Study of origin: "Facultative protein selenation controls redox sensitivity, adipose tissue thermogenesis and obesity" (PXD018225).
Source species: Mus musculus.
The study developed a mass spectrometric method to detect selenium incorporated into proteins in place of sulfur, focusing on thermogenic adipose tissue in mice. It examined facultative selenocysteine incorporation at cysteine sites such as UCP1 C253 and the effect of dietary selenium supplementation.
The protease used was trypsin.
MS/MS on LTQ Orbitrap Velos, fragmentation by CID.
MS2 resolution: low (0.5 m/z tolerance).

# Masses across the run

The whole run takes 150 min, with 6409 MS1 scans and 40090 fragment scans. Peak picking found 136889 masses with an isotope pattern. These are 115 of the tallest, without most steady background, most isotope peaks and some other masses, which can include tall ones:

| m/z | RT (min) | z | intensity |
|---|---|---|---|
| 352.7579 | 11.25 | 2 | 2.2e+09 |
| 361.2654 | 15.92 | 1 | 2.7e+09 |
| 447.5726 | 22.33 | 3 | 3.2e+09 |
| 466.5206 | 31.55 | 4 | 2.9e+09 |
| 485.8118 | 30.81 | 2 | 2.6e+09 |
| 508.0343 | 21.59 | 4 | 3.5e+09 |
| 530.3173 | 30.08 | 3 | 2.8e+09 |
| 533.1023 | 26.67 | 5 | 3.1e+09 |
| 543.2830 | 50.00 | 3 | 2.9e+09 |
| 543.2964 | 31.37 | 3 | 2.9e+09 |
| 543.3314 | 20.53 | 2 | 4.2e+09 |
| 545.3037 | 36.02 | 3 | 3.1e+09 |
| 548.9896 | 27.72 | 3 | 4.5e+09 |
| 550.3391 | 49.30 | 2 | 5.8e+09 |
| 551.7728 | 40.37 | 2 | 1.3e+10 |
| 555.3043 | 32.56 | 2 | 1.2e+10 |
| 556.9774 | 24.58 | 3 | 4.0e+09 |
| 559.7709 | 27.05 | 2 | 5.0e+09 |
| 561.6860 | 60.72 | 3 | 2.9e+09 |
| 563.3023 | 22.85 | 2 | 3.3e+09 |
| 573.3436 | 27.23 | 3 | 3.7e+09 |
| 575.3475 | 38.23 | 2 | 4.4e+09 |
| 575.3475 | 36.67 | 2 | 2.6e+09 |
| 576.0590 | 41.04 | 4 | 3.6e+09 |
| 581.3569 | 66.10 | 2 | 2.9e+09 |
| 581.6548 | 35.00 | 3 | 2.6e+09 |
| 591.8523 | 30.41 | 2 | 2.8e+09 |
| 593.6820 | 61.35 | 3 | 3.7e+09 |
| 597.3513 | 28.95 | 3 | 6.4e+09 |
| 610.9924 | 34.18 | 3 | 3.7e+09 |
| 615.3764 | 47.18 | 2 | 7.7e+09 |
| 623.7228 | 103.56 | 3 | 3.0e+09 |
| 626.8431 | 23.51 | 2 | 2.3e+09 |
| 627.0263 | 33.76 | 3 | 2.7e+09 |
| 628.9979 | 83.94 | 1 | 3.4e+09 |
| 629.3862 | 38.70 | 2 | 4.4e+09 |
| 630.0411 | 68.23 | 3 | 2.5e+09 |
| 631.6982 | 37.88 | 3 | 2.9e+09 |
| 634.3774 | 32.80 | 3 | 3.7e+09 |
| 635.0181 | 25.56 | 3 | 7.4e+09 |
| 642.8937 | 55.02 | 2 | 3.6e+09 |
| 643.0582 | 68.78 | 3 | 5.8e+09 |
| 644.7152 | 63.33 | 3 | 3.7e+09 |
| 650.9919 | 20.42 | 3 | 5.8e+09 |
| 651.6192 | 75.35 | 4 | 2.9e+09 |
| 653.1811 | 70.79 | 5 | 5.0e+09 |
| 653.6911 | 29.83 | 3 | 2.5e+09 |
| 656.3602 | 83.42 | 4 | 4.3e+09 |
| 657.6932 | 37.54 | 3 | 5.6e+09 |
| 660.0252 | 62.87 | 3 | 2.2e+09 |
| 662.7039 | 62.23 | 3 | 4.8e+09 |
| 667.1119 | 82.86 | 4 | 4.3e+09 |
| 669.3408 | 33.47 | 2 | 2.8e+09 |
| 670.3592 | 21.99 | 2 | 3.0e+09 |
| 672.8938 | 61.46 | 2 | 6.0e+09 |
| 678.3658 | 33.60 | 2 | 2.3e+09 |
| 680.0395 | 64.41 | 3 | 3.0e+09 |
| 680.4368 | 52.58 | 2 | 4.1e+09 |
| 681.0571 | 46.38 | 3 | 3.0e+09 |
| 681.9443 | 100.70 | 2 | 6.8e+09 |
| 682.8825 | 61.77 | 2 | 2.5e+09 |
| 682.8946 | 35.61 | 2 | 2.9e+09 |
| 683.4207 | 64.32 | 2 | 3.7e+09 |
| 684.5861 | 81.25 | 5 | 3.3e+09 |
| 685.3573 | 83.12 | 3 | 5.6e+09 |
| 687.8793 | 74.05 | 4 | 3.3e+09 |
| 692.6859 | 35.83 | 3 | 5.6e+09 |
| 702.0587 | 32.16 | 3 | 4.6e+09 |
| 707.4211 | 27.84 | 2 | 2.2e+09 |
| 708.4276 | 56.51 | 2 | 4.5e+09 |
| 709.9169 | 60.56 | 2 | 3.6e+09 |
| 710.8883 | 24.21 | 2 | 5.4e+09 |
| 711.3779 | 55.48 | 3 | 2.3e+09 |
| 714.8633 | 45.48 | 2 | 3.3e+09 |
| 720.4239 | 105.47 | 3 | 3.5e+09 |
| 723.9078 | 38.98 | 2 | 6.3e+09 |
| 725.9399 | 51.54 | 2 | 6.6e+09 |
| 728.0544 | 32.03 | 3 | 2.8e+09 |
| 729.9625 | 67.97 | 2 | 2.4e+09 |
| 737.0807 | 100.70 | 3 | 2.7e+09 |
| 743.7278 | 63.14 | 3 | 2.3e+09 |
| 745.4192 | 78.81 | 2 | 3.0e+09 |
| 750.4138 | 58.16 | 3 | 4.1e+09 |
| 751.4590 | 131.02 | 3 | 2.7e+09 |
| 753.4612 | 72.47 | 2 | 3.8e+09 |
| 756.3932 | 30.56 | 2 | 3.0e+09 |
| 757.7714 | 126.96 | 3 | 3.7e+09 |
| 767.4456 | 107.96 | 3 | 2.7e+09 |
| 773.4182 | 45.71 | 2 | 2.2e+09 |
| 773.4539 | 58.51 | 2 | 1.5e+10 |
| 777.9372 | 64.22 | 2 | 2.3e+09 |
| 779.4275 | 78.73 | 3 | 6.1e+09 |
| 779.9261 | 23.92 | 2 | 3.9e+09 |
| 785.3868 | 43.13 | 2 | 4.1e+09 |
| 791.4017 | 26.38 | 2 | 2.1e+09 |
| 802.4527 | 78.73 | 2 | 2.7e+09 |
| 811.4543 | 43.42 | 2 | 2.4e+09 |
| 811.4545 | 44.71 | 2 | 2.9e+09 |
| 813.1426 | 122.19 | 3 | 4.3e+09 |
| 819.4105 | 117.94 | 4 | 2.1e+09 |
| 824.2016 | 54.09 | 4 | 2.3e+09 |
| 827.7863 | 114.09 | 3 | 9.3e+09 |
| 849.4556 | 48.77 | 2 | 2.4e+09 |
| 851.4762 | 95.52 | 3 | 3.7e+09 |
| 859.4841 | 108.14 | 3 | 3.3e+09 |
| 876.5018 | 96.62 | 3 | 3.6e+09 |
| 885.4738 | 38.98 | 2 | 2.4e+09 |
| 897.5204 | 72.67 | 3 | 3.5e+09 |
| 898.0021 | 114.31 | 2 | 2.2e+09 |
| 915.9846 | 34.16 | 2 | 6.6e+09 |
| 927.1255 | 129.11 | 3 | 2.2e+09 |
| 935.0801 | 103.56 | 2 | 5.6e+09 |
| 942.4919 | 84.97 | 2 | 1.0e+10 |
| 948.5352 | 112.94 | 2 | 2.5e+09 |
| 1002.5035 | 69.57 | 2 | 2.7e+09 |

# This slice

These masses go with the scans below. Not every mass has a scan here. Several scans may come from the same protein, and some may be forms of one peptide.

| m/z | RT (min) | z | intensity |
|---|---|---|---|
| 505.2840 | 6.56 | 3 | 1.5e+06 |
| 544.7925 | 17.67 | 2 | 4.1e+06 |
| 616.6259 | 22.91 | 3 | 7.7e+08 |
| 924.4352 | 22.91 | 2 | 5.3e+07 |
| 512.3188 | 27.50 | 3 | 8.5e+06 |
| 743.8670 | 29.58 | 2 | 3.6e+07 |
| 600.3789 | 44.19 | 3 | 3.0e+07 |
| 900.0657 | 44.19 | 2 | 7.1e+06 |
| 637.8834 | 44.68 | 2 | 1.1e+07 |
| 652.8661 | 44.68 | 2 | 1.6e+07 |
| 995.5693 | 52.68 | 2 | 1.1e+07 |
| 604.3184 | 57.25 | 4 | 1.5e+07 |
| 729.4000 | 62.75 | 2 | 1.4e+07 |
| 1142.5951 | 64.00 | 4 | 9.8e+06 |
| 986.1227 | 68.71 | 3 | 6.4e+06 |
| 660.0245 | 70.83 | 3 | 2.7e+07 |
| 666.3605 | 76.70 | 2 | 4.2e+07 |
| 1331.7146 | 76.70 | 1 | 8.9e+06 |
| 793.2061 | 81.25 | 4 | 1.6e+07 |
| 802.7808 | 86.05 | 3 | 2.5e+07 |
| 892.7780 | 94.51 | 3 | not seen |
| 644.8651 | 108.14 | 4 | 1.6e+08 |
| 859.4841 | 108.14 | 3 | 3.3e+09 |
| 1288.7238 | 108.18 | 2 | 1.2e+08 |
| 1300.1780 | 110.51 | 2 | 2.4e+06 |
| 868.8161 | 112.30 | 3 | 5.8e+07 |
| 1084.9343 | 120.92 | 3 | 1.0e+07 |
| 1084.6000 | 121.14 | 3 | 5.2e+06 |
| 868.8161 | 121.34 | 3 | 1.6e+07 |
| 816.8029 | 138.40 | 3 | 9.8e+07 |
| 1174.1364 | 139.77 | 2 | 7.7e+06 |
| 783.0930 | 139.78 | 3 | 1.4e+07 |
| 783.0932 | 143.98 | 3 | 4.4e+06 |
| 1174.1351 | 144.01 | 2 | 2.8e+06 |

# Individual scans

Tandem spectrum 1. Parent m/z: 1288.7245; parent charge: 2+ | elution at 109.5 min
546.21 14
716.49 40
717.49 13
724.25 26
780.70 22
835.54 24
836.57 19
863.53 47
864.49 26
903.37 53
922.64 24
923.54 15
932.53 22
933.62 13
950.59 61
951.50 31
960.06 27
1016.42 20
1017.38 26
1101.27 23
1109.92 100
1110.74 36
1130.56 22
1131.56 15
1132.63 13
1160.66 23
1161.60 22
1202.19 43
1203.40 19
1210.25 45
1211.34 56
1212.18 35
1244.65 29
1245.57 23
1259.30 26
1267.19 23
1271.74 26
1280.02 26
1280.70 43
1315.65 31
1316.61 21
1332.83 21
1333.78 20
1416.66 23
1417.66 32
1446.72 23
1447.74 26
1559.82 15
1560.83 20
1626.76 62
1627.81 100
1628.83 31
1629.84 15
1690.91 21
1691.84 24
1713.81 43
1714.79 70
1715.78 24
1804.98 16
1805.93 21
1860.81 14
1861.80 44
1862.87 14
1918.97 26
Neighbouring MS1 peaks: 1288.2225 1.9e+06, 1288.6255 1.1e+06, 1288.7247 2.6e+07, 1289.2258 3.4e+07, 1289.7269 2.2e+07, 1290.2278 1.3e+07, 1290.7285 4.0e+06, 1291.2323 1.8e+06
Assignments: 546.21 [y5], 716.49 [b2], 717.49 [b2 M+1], 780.70 [b10^2], 835.54 [a3], 863.53 [b3], 864.49 [b3 M+1], 932.53 [b4-H2O], 950.59 [b4], 951.50 [b4 M+1], 1017.38 [y9], 1109.92 [y18^2], 1130.56 [y10], 1131.56 [y10 M+1], 1160.66 [b6], 1244.65 [y11], 1245.57 [y11 M+1], 1280.02 [prec-H2O^2], 1280.70 [prec-NH3^2], 1315.65 [y12], 1316.61 [y12 M+1], 1332.83 [b8], 1333.78 [b8 M+1], 1416.66 [y13], 1446.72 [b9], 1559.82 [b10], 1626.76 [y15], 1690.91 [b11], 1691.84 [b11 M+1], 1713.81 [y16], 1804.98 [b12], 1805.93 [b12 M+1], 1860.81 [y17]
Likeliest peptide: (tmt)-EK(tmt)FSPLTANLMNLLAENGR (0.99)
From: ATP synthase peripheral stalk subunit OSCP, mitochondrial (Atp5po, Q9DB20)

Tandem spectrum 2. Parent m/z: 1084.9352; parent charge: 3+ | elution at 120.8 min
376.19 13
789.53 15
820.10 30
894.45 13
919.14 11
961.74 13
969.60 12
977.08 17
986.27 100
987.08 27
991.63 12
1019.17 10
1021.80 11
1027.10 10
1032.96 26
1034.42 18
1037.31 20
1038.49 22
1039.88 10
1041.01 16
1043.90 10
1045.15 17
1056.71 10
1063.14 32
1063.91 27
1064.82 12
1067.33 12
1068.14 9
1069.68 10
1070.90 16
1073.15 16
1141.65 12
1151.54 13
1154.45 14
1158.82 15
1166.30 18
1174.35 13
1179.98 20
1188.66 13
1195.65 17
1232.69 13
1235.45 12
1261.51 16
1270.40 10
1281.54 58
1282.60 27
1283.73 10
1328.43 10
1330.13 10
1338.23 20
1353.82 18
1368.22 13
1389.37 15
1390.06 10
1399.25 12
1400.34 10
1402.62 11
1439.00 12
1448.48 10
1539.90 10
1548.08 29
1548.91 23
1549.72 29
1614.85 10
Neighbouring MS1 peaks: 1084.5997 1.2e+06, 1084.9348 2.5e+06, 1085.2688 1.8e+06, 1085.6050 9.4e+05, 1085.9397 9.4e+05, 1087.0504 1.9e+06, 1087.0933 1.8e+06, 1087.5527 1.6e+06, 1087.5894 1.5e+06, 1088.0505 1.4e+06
Assignments: 376.19 [y1], 820.10 [b10^2], 894.45 [y5], 986.27 [y12^2], 1032.96 [b14^2], 1037.31 [b7], 1043.90 [y13^2], 1158.82 [y15^2], 1166.30 [b8], 1179.98 [b16^2], 1188.66 [y7], 1232.69 [y16^2], 1261.51 [b17^2], 1281.54 [b9], 1282.60 [b9 M+1], 1353.82 [y18^2], 1390.06 [b19^2], 1439.00 [b20^2], 1614.85 [y11]
Likeliest peptide: (tmt)-GFLNQFTEDK(tmt)PTLN(deam)FFYQQVK(tmt) (0.55) or (tmt)-GFLNQFTEDK(tmt)PTLNFFYQQVK(tmt) via the M+1 peak (0.35)
The extra dalton could be deamidation or an isotope peak.
From: Focal adhesion kinase 1 (Ptk2, P34152)

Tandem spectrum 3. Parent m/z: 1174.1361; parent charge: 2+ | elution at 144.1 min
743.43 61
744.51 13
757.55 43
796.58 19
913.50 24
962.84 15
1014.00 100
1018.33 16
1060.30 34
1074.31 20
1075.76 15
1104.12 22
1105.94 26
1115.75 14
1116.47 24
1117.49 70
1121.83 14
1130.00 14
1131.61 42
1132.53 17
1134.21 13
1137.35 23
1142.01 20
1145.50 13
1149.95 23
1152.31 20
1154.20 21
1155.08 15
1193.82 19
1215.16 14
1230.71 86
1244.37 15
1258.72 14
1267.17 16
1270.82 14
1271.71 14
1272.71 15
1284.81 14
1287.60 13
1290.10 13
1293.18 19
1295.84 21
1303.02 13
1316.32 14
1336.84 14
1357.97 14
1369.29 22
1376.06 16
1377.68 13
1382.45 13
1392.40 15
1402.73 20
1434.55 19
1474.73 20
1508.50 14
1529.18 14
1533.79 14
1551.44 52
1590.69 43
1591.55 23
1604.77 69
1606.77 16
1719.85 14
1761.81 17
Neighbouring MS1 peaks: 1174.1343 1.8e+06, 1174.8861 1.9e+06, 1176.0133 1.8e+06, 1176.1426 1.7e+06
Assignments: 743.43 [b5], 744.51 [b5 M+1], 757.55 [y7], 913.50 [y9], 1117.49 [b9], 1131.61 [y11], 1132.53 [y11 M+1], 1230.71 [y12], 1287.60 [b11], 1402.73 [y14], 1434.55 [b12], 1533.79 [y15], 1590.69 [b14], 1591.55 [b14 M+1], 1604.77 [y16], 1719.85 [y17]
Likeliest peptide: (tmt)-EGVLDAMGDVAFGVPSVIVSR (0.90)
From: Carboxylesterase 1F (Ces1f, Q91WU0)

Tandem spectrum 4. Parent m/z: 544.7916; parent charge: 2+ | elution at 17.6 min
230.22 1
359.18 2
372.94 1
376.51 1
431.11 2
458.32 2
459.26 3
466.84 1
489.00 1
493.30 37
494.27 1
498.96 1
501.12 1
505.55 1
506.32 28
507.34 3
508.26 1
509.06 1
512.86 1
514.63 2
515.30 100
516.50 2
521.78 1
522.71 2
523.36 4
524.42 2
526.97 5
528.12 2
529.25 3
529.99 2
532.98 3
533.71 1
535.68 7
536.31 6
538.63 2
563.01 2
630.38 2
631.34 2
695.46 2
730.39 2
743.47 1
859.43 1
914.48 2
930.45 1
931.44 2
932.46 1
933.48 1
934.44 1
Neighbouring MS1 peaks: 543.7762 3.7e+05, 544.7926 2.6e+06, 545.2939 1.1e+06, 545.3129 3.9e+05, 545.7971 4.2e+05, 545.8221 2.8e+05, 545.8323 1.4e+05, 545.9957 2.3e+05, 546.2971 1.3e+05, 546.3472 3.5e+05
Assignments: 459.26 [y4], 529.25 [b2], 535.68 [prec-H2O^2], 914.48 [b6]
Likeliest peptide: (tmt)-C(nem)ATNIGR (0.85) or other (0.15)
From: AP-3 complex subunit beta-2 (Ap3b2, Q9JME5)

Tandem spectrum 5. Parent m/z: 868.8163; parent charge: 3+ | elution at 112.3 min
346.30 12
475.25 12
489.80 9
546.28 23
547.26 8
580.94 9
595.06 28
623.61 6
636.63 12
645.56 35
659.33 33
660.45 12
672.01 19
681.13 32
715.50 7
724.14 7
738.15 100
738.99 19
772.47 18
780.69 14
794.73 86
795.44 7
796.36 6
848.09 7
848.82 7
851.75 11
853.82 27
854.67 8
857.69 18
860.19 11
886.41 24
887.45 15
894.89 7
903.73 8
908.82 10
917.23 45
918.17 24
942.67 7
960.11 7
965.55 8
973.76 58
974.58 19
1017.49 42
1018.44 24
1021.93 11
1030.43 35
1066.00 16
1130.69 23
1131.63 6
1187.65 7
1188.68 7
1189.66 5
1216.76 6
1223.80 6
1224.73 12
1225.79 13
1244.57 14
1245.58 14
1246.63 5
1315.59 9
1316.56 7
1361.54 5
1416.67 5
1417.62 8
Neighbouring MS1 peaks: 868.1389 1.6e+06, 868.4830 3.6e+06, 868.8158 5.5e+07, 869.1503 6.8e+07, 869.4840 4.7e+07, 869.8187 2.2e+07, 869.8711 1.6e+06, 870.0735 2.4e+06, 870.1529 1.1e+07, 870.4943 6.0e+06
Compared with scan 1, the neutral mass is about 27.99 Da heavier. Recurring here: that scan's y5, y9, y11, y12 and y13. Shifted by that mass, divided by the ion's charge: that scan's b6 to 1188.68, b10^2 to 794.73.
Assignments: 346.30 [y3], 475.25 [y4], 489.80 [b4^2], 546.28 [y5], 547.26 [y5 M+1], 595.06 [b6^2], 645.56 [b7^2], 659.33 [y6], 660.45 [y6 M+1], 681.13 [b8^2], 738.15 [b9^2], 772.47 [y7], 794.73 [b10^2], 860.19 [b11^2], 886.41 [y8], 887.45 [y8 M+1], 917.23 [b12^2], 973.76 [b13^2], 1017.49 [y9], 1018.44 [y9 M+1], 1030.43 [b14^2], 1066.00 [b15^2], 1188.68 [b6], 1189.66 [b6 M+1], 1244.57 [y11], 1315.59 [y12], 1316.56 [y12 M+1], 1416.67 [y13]
Likeliest peptide: (tmt)-EK(tmt)FS(fo)PLTANLMNLLAENGR (0.85) or other (0.15)
From: ATP synthase peripheral stalk subunit OSCP, mitochondrial (Atp5po, Q9DB20)

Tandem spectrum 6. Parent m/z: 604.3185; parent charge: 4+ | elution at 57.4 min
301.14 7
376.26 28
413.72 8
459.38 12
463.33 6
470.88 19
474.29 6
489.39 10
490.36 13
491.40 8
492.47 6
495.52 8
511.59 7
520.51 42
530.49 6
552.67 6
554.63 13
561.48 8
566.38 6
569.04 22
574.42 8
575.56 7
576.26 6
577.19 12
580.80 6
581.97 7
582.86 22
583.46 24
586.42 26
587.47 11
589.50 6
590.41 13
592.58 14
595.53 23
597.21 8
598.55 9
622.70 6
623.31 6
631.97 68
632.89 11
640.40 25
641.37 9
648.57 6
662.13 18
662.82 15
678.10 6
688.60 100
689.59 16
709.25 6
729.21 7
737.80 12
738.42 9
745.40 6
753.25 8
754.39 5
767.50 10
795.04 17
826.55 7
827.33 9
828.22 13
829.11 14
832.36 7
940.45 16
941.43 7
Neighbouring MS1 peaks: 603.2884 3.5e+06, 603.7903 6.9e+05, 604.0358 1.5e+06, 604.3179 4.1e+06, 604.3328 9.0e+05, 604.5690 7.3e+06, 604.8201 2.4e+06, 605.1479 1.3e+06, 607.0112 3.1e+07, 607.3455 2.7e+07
Assignments: 376.26 [y7^2], 459.38 [y13^3], 520.51 [b7^2], 552.67 [y10^2], 592.58 [y16^3], 631.97 [y12^2], 640.40 [b4], 641.37 [b4 M+1], 688.60 [y13^2], 737.80 [y14^2], 795.04 [y15^2], 826.55 [b5], 832.36 [b13^2], 940.45 [b6], 941.43 [b6 M+1]
Likeliest peptide: (tmt)-LPAEWNVLGTDHTLHDGGPR (0.90)
From: A-kinase anchor protein 13 (Akap13, E9Q394)

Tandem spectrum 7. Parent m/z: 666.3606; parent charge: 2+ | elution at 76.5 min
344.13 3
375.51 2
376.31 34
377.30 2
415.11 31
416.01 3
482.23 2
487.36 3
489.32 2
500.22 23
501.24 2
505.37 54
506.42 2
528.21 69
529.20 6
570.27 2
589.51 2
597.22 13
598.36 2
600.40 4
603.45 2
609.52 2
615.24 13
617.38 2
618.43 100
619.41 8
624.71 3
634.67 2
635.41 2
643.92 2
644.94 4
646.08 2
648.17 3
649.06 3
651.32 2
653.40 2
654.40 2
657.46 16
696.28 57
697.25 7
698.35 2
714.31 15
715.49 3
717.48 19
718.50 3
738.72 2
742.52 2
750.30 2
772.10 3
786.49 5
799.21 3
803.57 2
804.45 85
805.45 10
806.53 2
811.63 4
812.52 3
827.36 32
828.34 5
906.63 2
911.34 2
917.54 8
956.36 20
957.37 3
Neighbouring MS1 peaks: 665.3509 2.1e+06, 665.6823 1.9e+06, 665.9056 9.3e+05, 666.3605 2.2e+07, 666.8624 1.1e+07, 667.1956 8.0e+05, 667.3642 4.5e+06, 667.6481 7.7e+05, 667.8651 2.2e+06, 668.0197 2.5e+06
Assignments: 344.13 [b2], 376.31 [y1], 377.30 [y1 M+1], 415.11 [b3], 416.01 [b3 M+1], 487.36 [y2-H2O], 500.22 [a4], 505.37 [y2], 506.42 [y2 M+1], 528.21 [b4], 529.20 [b4 M+1], 597.22 [b5-H2O], 598.36 [b5-H2O M+1], 600.40 [y3-H2O], 615.24 [b5], 618.43 [y3], 619.41 [y3 M+1], 657.46 [prec-H2O^2], 696.28 [b6-H2O], 697.25 [b6-H2O M+1], 714.31 [b6], 715.49 [b6 M+1], 717.48 [y4], 718.50 [y4 M+1], 786.49 [y5-H2O], 804.45 [y5], 805.45 [y5 M+1], 827.36 [b7], 828.34 [b7 M+1], 917.54 [y6], 956.36 [b8], 957.37 [b8 M+1]
Likeliest peptide: C(nem)DAISVLEK(tmt) (0.99)
From: Cytoplasmic dynein 1 light intermediate chain 1 (Dync1li1, Q8R1Q8)

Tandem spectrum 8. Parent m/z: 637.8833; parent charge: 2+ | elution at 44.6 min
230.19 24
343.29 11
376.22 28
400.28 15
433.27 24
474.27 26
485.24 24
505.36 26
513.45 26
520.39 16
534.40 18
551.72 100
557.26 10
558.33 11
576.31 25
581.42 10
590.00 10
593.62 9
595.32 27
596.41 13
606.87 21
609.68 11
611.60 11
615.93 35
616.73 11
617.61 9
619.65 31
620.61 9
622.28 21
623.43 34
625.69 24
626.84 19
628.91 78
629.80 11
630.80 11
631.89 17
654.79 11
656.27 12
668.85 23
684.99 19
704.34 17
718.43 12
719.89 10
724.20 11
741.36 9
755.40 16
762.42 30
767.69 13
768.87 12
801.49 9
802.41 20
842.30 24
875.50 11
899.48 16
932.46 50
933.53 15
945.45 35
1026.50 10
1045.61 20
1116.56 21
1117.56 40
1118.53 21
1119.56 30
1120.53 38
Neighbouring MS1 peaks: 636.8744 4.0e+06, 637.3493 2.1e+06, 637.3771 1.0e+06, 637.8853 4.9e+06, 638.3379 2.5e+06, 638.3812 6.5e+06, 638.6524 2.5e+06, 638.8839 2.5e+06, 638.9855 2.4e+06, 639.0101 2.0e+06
Assignments: 343.29 [b1], 376.22 [y1], 400.28 [b2], 485.24 [a3], 513.45 [b3], 534.40 [y3], 628.91 [prec-H2O^2], 741.36 [b4], 762.42 [y4], 875.50 [y5], 899.48 [b6], 932.46 [y6], 933.53 [y6 M+1]
Likeliest peptide: (tmt)-LGLC(nem)GTK(tmt) (0.98)
From: Xanthine dehydrogenase/oxidase (Xdh, Q00519)

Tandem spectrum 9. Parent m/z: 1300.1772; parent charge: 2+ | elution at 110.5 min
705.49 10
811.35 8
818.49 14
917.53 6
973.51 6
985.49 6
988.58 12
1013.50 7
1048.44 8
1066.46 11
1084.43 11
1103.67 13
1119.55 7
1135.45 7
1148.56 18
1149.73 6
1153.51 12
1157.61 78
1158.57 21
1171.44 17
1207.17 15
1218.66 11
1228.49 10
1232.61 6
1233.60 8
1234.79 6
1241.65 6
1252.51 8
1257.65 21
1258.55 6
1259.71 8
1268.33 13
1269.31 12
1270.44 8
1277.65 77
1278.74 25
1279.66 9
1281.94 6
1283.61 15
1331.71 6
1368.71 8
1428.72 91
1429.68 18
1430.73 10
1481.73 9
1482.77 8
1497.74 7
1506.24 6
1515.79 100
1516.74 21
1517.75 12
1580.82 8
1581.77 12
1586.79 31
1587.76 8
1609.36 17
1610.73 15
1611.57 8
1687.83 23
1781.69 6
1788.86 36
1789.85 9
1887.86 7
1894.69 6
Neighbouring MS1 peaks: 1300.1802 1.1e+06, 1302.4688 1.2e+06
Assignments: 705.49 [y4], 811.35 [b7], 818.49 [y5], 917.53 [y6], 985.49 [a9], 988.58 [y7], 1013.50 [b9], 1066.46 [b10-H2O], 1084.43 [b10], 1103.67 [y8], 1148.56 [y19-H2O^2], 1153.51 [b11-H2O], 1157.61 [y19^2], 1171.44 [b11], 1207.17 [y20^2], 1218.66 [y9], 1331.71 [y10], 1428.72 [y11], 1429.68 [y11 M+1], 1497.74 [y12-H2O], 1515.79 [y12], 1516.74 [y12 M+1], 1586.79 [y13], 1587.76 [y13 M+1], 1687.83 [y14], 1781.69 [b17], 1788.86 [y15], 1789.85 [y15 M+1], 1887.86 [y16], 1894.69 [b18]
Likeliest peptide: GEVPC(nem)TVTTASPLDDAVLSELK(tmt) (0.99)
From: ATP synthase peripheral stalk subunit OSCP, mitochondrial (Atp5po, Q9DB20)

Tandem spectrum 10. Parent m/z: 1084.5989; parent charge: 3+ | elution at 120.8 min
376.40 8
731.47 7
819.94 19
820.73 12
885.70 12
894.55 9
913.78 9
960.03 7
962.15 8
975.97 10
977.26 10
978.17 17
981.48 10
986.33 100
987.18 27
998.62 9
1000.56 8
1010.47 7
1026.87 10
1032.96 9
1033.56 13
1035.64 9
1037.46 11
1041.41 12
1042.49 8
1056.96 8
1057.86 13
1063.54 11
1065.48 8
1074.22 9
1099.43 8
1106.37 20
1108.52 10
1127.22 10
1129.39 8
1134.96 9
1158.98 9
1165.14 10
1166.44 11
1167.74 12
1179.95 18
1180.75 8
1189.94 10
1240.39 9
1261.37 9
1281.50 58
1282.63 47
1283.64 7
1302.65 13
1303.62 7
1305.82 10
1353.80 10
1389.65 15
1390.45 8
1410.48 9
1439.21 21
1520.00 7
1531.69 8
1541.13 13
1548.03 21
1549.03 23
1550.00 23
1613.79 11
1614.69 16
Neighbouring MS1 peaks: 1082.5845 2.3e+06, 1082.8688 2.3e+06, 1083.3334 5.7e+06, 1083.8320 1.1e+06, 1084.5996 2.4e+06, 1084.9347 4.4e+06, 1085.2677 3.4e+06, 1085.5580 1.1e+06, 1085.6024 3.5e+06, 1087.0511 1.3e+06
Assignments: 376.40 [y1], 731.47 [y4], 819.94 [b10^2], 894.55 [y5], 975.97 [b13^2], 986.33 [y12^2], 1032.96 [b14^2], 1037.46 [b7], 1041.41 [y6], 1042.49 [y6 M+1], 1106.37 [b15^2], 1108.52 [y14^2], 1158.98 [y15^2], 1166.44 [b8], 1179.95 [b16^2], 1261.37 [b17^2], 1281.50 [b9], 1282.63 [b9 M+1], 1302.65 [y8], 1303.62 [y8 M+1], 1389.65 [b19^2], 1439.21 [b20^2], 1613.79 [y11]
Likeliest peptide: (tmt)-GFLNQFTEDK(tmt)PTLNFFYQQVK(tmt) (0.99)
From: Focal adhesion kinase 1 (Ptk2, P34152)

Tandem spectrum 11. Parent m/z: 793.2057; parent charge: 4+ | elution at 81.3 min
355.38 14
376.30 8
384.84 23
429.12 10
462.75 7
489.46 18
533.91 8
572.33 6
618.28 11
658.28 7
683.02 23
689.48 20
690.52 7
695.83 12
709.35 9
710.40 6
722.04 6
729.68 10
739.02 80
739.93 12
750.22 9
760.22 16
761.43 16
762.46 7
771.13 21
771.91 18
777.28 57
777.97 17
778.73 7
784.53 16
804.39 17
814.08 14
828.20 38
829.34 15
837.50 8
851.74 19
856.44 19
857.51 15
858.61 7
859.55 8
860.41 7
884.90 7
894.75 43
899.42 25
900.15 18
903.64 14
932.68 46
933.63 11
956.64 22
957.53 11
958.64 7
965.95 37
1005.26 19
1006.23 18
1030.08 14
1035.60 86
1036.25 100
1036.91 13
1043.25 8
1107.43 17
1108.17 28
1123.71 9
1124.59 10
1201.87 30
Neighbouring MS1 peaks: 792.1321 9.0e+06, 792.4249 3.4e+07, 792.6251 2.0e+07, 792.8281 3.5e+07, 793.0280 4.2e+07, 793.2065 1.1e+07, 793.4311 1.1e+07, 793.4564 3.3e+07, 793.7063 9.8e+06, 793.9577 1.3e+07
Assignments: 376.30 [y1], 384.84 [b5^2], 462.75 [b7^2], 489.46 [y2], 618.28 [y3], 658.28 [b14^3], 683.02 [b11^2], 689.48 [y4], 690.52 [y4 M+1], 739.02 [b16^3], 804.39 [b18^3], 828.20 [b19^3], 851.74 [b20^3], 859.55 [y6], 894.75 [b21^3 or y12-H2O^2], 903.64 [y12^2], 956.64 [y7], 957.53 [y7 M+1], 1043.25 [b15^2], 1123.71 [y16^2], 1201.87 [y18^2]
Likeliest peptide: (tmt)-LGRPDGVPMPDK(tmt)YSLEPVAAELK(tmt) (0.99)
From: Phosphoglycerate kinase 1 (Pgk1, P09411)

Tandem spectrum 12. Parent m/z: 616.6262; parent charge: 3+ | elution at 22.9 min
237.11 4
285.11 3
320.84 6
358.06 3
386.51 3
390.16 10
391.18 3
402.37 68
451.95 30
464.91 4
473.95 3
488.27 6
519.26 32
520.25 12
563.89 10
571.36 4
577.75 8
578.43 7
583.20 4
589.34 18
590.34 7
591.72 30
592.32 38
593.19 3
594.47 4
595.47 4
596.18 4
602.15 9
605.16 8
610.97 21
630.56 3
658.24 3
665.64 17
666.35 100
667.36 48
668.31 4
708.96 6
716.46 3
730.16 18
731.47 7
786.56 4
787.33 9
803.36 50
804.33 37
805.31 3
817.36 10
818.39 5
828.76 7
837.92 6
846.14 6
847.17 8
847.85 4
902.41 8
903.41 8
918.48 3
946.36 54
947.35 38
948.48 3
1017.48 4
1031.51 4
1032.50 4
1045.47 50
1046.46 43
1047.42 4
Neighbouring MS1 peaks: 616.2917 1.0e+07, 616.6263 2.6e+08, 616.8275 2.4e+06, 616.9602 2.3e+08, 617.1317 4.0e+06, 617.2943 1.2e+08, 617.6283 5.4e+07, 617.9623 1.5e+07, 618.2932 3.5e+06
Assignments: 390.16 [y3], 391.18 [y3 M+1], 402.37 [y6^2], 451.95 [y7^2], 488.27 [b3], 519.26 [y4], 520.25 [y4 M+1], 571.36 [b4-H2O], 589.34 [b4], 590.34 [b4 M+1], 591.72 [b8^2], 610.97 [prec-H2O^3], 665.64 [b9^2], 666.35 [y5], 667.36 [y5 M+1], 730.16 [b10^2], 787.33 [b11^2], 803.36 [y6], 817.36 [b5], 818.39 [b5 M+1], 902.41 [y7], 946.36 [b6], 947.35 [b6 M+1], 1031.51 [y8], 1045.47 [b7]
Likeliest peptide: (tmt)-GSNTC(nem)EVHFENTR (0.99)
From: Complex I assembly factor ACAD9, mitochondrial (Acad9, Q8JZN5)

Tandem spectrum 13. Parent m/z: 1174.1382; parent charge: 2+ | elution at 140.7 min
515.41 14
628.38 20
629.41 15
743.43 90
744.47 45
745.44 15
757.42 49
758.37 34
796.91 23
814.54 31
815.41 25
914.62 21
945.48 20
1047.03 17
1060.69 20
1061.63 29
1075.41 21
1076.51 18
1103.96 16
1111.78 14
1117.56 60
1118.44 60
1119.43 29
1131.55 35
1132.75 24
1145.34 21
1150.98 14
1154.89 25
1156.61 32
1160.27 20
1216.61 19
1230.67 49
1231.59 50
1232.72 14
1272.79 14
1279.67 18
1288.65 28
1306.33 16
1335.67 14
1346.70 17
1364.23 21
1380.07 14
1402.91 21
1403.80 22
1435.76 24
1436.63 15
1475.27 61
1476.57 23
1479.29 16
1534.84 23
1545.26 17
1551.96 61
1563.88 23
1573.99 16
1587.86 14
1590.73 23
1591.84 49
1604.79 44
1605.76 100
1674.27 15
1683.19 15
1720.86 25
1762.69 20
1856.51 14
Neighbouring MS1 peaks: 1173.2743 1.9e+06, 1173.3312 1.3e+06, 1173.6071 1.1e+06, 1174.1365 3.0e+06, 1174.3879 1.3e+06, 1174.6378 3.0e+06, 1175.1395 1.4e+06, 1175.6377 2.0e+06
Same precursor as scan 3, but 3 min earlier. Shared peaks include scan 3's b5, b9, b14, y7, y11, y12 and y16.
Assignments: 515.41 [b3], 628.38 [b4], 743.43 [b5], 744.47 [b5 M+1], 757.42 [y7], 814.54 [b6], 945.48 [b7], 1060.69 [y10], 1117.56 [b9], 1131.55 [y11], 1132.75 [y11 M+1], 1216.61 [b10], 1230.67 [y12], 1590.73 [b14], 1604.79 [y16]
Likeliest peptide: (tmt)-EGVLDAMGDVAFGVPSVIVSR (0.90)
From: Carboxylesterase 1F (Ces1f, Q91WU0)

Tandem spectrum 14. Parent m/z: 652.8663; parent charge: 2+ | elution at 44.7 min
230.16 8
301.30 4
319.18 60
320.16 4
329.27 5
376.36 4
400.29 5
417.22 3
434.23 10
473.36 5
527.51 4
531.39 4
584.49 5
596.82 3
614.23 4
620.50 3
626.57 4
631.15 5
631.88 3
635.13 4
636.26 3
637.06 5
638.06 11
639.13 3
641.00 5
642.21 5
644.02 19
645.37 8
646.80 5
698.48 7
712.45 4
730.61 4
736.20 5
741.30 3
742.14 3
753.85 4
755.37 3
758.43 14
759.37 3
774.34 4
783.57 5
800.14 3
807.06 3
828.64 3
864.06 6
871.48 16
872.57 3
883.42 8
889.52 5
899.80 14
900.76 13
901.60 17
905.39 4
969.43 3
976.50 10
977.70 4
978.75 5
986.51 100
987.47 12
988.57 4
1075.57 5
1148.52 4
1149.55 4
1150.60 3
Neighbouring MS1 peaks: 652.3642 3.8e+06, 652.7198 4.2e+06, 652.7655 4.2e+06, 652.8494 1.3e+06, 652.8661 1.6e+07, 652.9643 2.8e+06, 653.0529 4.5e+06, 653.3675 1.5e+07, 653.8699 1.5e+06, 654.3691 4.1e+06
Assignments: 301.30 [a1], 319.18 [y3], 329.27 [b1], 400.29 [b2], 417.22 [y4-NH3], 434.23 [y4], 531.39 [b3], 644.02 [prec-H2O^2], 645.37 [b4], 758.43 [b5], 759.37 [b5 M+1], 774.34 [y7], 871.48 [b6], 872.57 [b6 M+1], 905.39 [y8], 976.50 [y9], 986.51 [b7], 987.47 [b7 M+1]
Likeliest peptide: (tmt)-VAMNILN(deam)SGR (0.99)
From: Complex I assembly factor ACAD9, mitochondrial (Acad9, Q8JZN5)

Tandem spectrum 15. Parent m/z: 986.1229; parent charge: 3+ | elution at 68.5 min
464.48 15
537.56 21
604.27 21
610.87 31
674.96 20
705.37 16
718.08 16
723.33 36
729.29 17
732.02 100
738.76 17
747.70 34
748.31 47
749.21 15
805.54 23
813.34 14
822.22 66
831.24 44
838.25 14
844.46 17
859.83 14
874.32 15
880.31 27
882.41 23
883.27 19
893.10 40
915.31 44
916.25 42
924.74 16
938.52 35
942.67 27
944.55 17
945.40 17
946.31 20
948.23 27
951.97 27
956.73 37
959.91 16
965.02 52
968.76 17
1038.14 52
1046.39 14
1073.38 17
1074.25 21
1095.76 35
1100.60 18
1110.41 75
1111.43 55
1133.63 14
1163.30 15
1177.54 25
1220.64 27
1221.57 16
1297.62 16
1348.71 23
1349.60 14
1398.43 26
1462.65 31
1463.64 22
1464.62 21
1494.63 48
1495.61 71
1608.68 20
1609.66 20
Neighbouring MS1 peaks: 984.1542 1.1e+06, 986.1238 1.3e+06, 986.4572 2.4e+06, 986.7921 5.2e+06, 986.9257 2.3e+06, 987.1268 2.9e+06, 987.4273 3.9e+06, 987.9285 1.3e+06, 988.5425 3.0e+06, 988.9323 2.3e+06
Assignments: 537.56 [b7^2], 604.27 [y2], 610.87 [b8^2], 674.96 [b9^2], 729.29 [b4], 732.02 [b10^2], 831.24 [b12^2], 844.46 [b5], 882.41 [y4], 942.67 [y11^2], 1038.14 [b14^2], 1073.38 [b7], 1095.76 [b15^2], 1110.41 [y5], 1111.43 [y5 M+1], 1220.64 [b8], 1221.57 [b8 M+1], 1348.71 [b9], 1349.60 [b9 M+1], 1462.65 [b10], 1463.64 [b10 M+1], 1494.63 [y8], 1608.68 [y9], 1609.66 [y9 M+1]
Likeliest peptide: (tmt)-HSFQDTQFQNPTWC(nem)DYC(nem)K(tmt) (0.99)
From: PDZ domain-containing protein 8 (Pdzd8, B9EJ80)

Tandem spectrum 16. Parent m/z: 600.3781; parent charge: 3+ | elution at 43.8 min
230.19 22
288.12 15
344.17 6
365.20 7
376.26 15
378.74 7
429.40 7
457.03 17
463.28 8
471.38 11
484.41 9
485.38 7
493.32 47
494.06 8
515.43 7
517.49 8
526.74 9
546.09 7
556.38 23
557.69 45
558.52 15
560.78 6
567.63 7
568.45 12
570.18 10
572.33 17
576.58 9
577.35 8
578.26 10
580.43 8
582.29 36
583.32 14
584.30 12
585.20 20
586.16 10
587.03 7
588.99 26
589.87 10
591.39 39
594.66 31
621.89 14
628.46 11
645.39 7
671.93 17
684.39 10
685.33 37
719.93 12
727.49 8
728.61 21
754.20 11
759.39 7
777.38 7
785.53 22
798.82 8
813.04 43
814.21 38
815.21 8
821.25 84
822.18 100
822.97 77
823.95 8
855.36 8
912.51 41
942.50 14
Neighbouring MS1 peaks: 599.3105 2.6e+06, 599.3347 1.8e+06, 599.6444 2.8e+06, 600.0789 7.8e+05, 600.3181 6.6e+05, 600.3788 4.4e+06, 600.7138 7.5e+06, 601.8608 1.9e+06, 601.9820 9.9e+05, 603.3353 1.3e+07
Assignments: 344.17 [b1], 457.03 [b2], 493.32 [y6^2], 556.38 [b3], 557.69 [y7^2], 594.66 [prec-H2O^3], 645.39 [y3], 671.93 [y9^2], 685.33 [b4], 727.49 [y4-NH3], 728.61 [y10^2], 813.04 [b10^2], 942.50 [b6]
Likeliest peptide: (tmt)-NIVEEQLVLK(tmt)R (0.99)
From: Complex I assembly factor ACAD9, mitochondrial (Acad9, Q8JZN5)

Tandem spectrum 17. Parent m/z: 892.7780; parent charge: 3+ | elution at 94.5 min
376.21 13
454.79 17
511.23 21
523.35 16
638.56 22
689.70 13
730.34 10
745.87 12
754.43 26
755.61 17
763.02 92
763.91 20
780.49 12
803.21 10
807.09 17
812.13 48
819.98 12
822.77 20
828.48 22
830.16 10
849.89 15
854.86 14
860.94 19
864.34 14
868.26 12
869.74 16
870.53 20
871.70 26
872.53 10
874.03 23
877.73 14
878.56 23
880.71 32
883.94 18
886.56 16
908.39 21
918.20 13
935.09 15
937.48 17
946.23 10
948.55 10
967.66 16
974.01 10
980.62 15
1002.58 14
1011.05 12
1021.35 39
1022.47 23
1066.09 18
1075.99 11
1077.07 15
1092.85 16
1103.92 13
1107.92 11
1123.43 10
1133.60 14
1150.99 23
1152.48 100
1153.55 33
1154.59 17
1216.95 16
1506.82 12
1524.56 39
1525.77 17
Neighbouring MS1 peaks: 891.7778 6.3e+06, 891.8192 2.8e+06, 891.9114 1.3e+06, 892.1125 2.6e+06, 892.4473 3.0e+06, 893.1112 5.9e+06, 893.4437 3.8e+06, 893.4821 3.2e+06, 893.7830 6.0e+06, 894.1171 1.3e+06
Assignments: 376.21 [y1], 523.35 [y2], 763.02 [y10^2], 828.48 [y11^2], 886.56 [y5], 908.39 [b6], 937.48 [b14-H2O^2], 946.23 [b14^2], 1011.05 [b15-H2O^2], 1021.35 [b7], 1022.47 [b7 M+1], 1150.99 [b17^2], 1152.48 [b8], 1153.55 [b8 M+1], 1524.56 [y10]
Likeliest peptide: (tmt)-SAYENNLMPYTNYTFDFK(tmt) (0.90)
From: CCR4-NOT transcription complex subunit 6-like (Cnot6l, Q8VEG6)

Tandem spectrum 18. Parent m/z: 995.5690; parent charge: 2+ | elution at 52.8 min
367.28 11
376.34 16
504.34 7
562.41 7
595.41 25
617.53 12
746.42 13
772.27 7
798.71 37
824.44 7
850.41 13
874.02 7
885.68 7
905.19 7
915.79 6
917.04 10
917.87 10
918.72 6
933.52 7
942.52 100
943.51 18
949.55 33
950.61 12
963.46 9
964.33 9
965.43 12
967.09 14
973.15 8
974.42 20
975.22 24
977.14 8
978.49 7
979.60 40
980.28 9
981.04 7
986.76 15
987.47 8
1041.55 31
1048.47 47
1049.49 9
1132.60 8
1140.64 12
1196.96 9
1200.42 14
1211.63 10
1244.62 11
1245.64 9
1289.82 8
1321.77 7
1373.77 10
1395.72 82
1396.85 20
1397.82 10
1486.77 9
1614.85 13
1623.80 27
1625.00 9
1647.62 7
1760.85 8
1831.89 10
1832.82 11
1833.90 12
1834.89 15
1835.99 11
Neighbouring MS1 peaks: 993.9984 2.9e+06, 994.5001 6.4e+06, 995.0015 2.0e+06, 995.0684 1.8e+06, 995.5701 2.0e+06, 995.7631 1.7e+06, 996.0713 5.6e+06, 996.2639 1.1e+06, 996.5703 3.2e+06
Assignments: 367.28 [b1], 376.34 [y1], 504.34 [y2], 595.41 [b2], 617.53 [y3], 746.42 [y4], 850.41 [b5], 942.52 [y6], 943.51 [y6 M+1], 949.55 [b6], 950.61 [b6 M+1], 986.76 [prec-H2O^2], 1041.55 [y7], 1048.47 [b7], 1049.49 [b7 M+1], 1140.64 [y8], 1211.63 [y9], 1244.62 [b9], 1245.64 [b9 M+1], 1373.77 [b10], 1395.72 [y11], 1396.85 [y11 M+1], 1486.77 [b11], 1614.85 [b12], 1623.80 [y12]
Likeliest peptide: (tmt)-HC(nem)PSAVVPVELQK(tmt) (0.99)
From: Constitutive coactivator of PPAR-gamma-like protein 1 (FAM120A, Q6A0A9)

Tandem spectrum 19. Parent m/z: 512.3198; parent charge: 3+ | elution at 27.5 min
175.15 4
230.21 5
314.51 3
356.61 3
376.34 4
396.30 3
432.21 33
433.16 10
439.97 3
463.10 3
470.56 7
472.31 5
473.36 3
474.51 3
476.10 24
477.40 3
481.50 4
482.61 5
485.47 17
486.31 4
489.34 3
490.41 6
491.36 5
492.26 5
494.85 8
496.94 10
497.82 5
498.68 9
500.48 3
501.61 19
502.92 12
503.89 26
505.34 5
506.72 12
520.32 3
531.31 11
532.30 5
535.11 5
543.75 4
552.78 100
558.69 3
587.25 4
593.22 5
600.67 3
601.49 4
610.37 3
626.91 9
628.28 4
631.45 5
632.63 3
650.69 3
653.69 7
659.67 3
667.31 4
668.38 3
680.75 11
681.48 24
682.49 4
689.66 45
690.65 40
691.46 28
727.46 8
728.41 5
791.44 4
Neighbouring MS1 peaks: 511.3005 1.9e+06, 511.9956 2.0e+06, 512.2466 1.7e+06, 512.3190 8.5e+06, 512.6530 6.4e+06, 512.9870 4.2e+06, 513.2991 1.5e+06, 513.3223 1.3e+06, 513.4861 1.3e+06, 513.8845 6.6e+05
Assignments: 175.15 [y1], 432.21 [b2], 433.16 [b2 M+1], 506.72 [prec-H2O^3], 531.31 [b3], 552.78 [y7^2], 628.28 [b4], 680.75 [b8^2], 727.46 [b5]
Likeliest peptide: (tmt)-SDVPVYLK(tmt)R (0.99)
From: Centrosomal protein of 170 kDa (Cep170, Q6A065)

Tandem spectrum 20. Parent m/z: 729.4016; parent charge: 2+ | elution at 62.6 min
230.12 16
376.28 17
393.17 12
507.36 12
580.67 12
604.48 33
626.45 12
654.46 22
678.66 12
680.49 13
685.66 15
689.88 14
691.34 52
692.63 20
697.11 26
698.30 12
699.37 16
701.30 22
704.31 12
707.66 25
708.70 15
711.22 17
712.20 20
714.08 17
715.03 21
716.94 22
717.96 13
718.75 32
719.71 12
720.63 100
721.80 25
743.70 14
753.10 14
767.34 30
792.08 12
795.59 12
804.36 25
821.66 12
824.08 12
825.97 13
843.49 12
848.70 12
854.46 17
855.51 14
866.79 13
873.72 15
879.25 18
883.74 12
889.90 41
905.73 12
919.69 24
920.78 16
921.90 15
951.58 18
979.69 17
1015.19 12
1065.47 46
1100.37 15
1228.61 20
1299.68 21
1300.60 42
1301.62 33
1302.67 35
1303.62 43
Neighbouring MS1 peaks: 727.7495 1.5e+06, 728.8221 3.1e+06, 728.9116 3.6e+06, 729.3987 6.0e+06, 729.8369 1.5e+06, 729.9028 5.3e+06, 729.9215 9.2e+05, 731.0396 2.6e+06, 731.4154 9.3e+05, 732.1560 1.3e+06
Assignments: 376.28 [y1], 393.17 [b1], 507.36 [b2], 604.48 [y2], 626.45 [a3], 654.46 [b3], 691.34 [y3], 720.63 [prec-H2O^2], 767.34 [b4], 804.36 [y4], 854.46 [b5], 951.58 [y5], 1065.47 [y6]
Likeliest peptide: (tmt)-YNFLSC(nem)K(tmt) (0.99)
From: Palmitoyl thioesterase CPT1C (Cpt1c, Q8BGD5)

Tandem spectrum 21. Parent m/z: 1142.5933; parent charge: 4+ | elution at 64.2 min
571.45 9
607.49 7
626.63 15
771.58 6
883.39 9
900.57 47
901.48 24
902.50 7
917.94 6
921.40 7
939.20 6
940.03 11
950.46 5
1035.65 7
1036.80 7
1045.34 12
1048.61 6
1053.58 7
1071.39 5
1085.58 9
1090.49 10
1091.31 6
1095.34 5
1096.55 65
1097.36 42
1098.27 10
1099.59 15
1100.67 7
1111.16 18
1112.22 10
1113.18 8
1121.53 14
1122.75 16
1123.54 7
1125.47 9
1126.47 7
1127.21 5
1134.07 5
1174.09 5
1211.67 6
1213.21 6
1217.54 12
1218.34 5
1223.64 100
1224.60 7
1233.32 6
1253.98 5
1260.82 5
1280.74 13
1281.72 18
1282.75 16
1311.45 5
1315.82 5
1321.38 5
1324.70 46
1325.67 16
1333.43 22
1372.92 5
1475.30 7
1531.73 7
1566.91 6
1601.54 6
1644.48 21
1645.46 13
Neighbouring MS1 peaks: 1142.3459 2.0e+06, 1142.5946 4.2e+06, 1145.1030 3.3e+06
Assignments: 571.45 [b3], 607.49 [y4], 771.58 [b5], 900.57 [b6], 901.48 [b6 M+1], 939.20 [y14^2], 1045.34 [y26^3], 1048.61 [y9], 1096.55 [y28^3 or y17^2], 1211.67 [y19^2], 1223.64 [y32^3], 1280.74 [b10], 1324.70 [y21^2], 1333.43 [y35^3], 1475.30 [y24^2], 1531.73 [b13], 1644.48 [y28^2]
Likeliest peptide: (tmt)-LLDSLEPPGEPGPSTSIPEN(deam)DTVDGREEK(tmt)PAASDSSGK(tmt) (0.65) or (tmt)-LLDSLEPPGEPGPSTSIPENDTVDGREEK(tmt)PAASDSSGK(tmt) via the M+1 peak (0.15) or other (0.20)
The extra dalton could be deamidation or an isotope peak.
From: TFG protein (Tfg, Q9Z1A1), if the peptide is right

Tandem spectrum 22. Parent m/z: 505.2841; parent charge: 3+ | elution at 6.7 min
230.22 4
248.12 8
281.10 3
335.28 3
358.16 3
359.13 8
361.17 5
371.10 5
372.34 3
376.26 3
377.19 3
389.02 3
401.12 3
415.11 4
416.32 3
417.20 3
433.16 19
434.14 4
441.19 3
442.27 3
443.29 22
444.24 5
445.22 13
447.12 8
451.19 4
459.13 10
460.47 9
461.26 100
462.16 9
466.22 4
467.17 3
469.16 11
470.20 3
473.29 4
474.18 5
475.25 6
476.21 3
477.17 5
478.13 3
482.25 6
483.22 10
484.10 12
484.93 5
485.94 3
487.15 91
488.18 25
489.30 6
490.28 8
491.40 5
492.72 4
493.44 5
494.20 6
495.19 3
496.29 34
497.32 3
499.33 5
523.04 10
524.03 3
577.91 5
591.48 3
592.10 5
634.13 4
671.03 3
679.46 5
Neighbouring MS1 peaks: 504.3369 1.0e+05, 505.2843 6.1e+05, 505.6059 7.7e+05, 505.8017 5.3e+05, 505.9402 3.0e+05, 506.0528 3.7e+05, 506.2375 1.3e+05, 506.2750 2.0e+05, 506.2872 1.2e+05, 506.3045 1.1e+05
Assignments: no ion series assigned
Likeliest peptide: unknown

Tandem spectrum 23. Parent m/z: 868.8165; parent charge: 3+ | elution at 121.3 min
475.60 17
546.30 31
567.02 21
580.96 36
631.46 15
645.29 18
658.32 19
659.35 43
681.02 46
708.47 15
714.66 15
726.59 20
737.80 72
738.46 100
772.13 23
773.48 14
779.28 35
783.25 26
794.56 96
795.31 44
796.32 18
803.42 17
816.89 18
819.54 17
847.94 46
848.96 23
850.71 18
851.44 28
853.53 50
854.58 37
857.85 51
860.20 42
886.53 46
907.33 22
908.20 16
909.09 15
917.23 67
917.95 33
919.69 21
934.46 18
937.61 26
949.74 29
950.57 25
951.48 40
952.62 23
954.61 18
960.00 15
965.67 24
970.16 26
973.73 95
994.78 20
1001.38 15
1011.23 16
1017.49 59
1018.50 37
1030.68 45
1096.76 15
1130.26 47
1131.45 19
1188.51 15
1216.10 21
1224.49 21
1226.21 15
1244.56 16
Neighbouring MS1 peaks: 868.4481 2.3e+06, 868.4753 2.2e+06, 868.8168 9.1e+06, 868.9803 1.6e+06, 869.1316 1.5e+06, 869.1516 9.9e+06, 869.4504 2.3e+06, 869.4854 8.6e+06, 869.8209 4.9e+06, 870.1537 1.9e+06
Same precursor as scan 5, but 9 min later. A modification may sit on another residue here, which would move the fragments between the two sites. Recurring here: scan 5's b11^2, b12^2, b13^2, y5, y6, y8, y9 and y11.
Assignments: 546.30 [y5], 580.96 [b6^2], 645.29 [b7^2], 658.32 [y12^2], 659.35 [y6], 681.02 [b8^2], 737.80 [b9^2], 779.28 [y14^2], 794.56 [b10^2], 860.20 [b11^2], 886.53 [y8], 917.23 [b12^2], 973.73 [b13^2], 1017.49 [y9], 1018.50 [y9 M+1], 1130.26 [b16^2], 1244.56 [y11]
Likeliest peptide: (tmt)-EK(tmt)FSPLT(fo)ANLMNLLAENGR (0.80) or (tmt)-EK(tmt)FS(fo)PLTANLMNLLAENGR (0.05)
The doubt is over which residue is modified.
From: ATP synthase peripheral stalk subunit OSCP, mitochondrial (Atp5po, Q9DB20)

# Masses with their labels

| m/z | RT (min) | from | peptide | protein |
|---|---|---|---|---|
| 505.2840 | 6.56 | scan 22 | no label | - |
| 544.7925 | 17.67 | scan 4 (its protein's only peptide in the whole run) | (tmt)-C(nem)ATNIGR | Ap3b2 (rests on one peptide) |
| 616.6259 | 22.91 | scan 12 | (tmt)-GSNTC(nem)EVHFENTR | Acad9 |
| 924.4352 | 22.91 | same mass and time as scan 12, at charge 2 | (tmt)-GSNTC(nem)EVHFENTR | Acad9 |
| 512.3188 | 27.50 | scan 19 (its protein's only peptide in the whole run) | (tmt)-SDVPVYLK(tmt)R | Cep170 (rests on one peptide) |
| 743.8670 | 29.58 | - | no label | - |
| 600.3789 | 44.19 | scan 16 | (tmt)-NIVEEQLVLK(tmt)R | Acad9 |
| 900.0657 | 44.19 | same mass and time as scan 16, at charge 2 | (tmt)-NIVEEQLVLK(tmt)R | Acad9 |
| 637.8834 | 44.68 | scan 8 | (tmt)-LGLC(nem)GTK(tmt) | Xdh |
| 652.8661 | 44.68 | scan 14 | (tmt)-VAMNILN(deam)SGR | Acad9 |
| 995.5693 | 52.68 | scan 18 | (tmt)-HC(nem)PSAVVPVELQK(tmt) | FAM120A |
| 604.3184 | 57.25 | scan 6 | (tmt)-LPAEWNVLGTDHTLHDGGPR | Akap13 |
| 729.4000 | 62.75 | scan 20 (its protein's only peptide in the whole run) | (tmt)-YNFLSC(nem)K(tmt) | Cpt1c (rests on one peptide) |
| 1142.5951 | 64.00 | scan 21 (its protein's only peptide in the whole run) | (tmt)-LLDSLEPPGEPGPSTSIPEN(deam)DTVDGREEK(tmt)PAASDSSGK(tmt) (uncertain) | Tfg, if the peptide is right (rests on one peptide) |
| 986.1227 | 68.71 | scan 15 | (tmt)-HSFQDTQFQNPTWC(nem)DYC(nem)K(tmt) | Pdzd8 |
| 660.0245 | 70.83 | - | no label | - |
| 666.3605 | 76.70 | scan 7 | C(nem)DAISVLEK(tmt) | Dync1li1 |
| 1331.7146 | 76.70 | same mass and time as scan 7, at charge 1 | C(nem)DAISVLEK(tmt) | Dync1li1 |
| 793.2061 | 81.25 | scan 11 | (tmt)-LGRPDGVPMPDK(tmt)YSLEPVAAELK(tmt) | Pgk1 |
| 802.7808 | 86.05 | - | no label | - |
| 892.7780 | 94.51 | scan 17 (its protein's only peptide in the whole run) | (tmt)-SAYENNLMPYTNYTFDFK(tmt) | Cnot6l (rests on one peptide) |
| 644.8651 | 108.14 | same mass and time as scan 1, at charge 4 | (tmt)-EK(tmt)FSPLTANLMNLLAENGR | Atp5po |
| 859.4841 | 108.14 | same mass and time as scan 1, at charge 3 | (tmt)-EK(tmt)FSPLTANLMNLLAENGR | Atp5po |
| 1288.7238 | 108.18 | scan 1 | (tmt)-EK(tmt)FSPLTANLMNLLAENGR | Atp5po |
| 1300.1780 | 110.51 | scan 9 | GEVPC(nem)TVTTASPLDDAVLSELK(tmt) | Atp5po |
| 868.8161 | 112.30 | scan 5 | (tmt)-EK(tmt)FS(fo)PLTANLMNLLAENGR | Atp5po |
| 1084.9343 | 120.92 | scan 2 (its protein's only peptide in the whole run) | (tmt)-GFLNQFTEDK(tmt)PTLN(deam)FFYQQVK(tmt) (uncertain) | Ptk2 (rests on one peptide) |
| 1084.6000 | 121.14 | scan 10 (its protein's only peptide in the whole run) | (tmt)-GFLNQFTEDK(tmt)PTLNFFYQQVK(tmt) | Ptk2 (rests on one peptide) |
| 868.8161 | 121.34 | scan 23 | (tmt)-EK(tmt)FSPLT(fo)ANLMNLLAENGR (site uncertain) | Atp5po |
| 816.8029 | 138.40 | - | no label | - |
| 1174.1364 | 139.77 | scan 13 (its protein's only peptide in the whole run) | (tmt)-EGVLDAMGDVAFGVPSVIVSR | Ces1f (rests on one peptide) |
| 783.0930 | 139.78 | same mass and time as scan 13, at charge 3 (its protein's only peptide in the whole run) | (tmt)-EGVLDAMGDVAFGVPSVIVSR | Ces1f (rests on one peptide) |
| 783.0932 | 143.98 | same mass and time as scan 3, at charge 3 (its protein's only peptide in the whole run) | (tmt)-EGVLDAMGDVAFGVPSVIVSR | Ces1f (rests on one peptide) |
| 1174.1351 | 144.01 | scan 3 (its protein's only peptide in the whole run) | (tmt)-EGVLDAMGDVAFGVPSVIVSR | Ces1f (rests on one peptide) |

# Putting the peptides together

- Scans 1, 5, 9 and 23: 2 peptides of ATP synthase peripheral stalk subunit OSCP, mitochondrial (Atp5po, Q9DB20). These scans cover residues 99-117 and 137-158 of its 213 residues.
- Scans 12, 14 and 16: 3 peptides of Complex I assembly factor ACAD9, mitochondrial (Acad9, Q8JZN5). These scans cover residues 271-283, 299-308 and 526-536 of its 625 residues.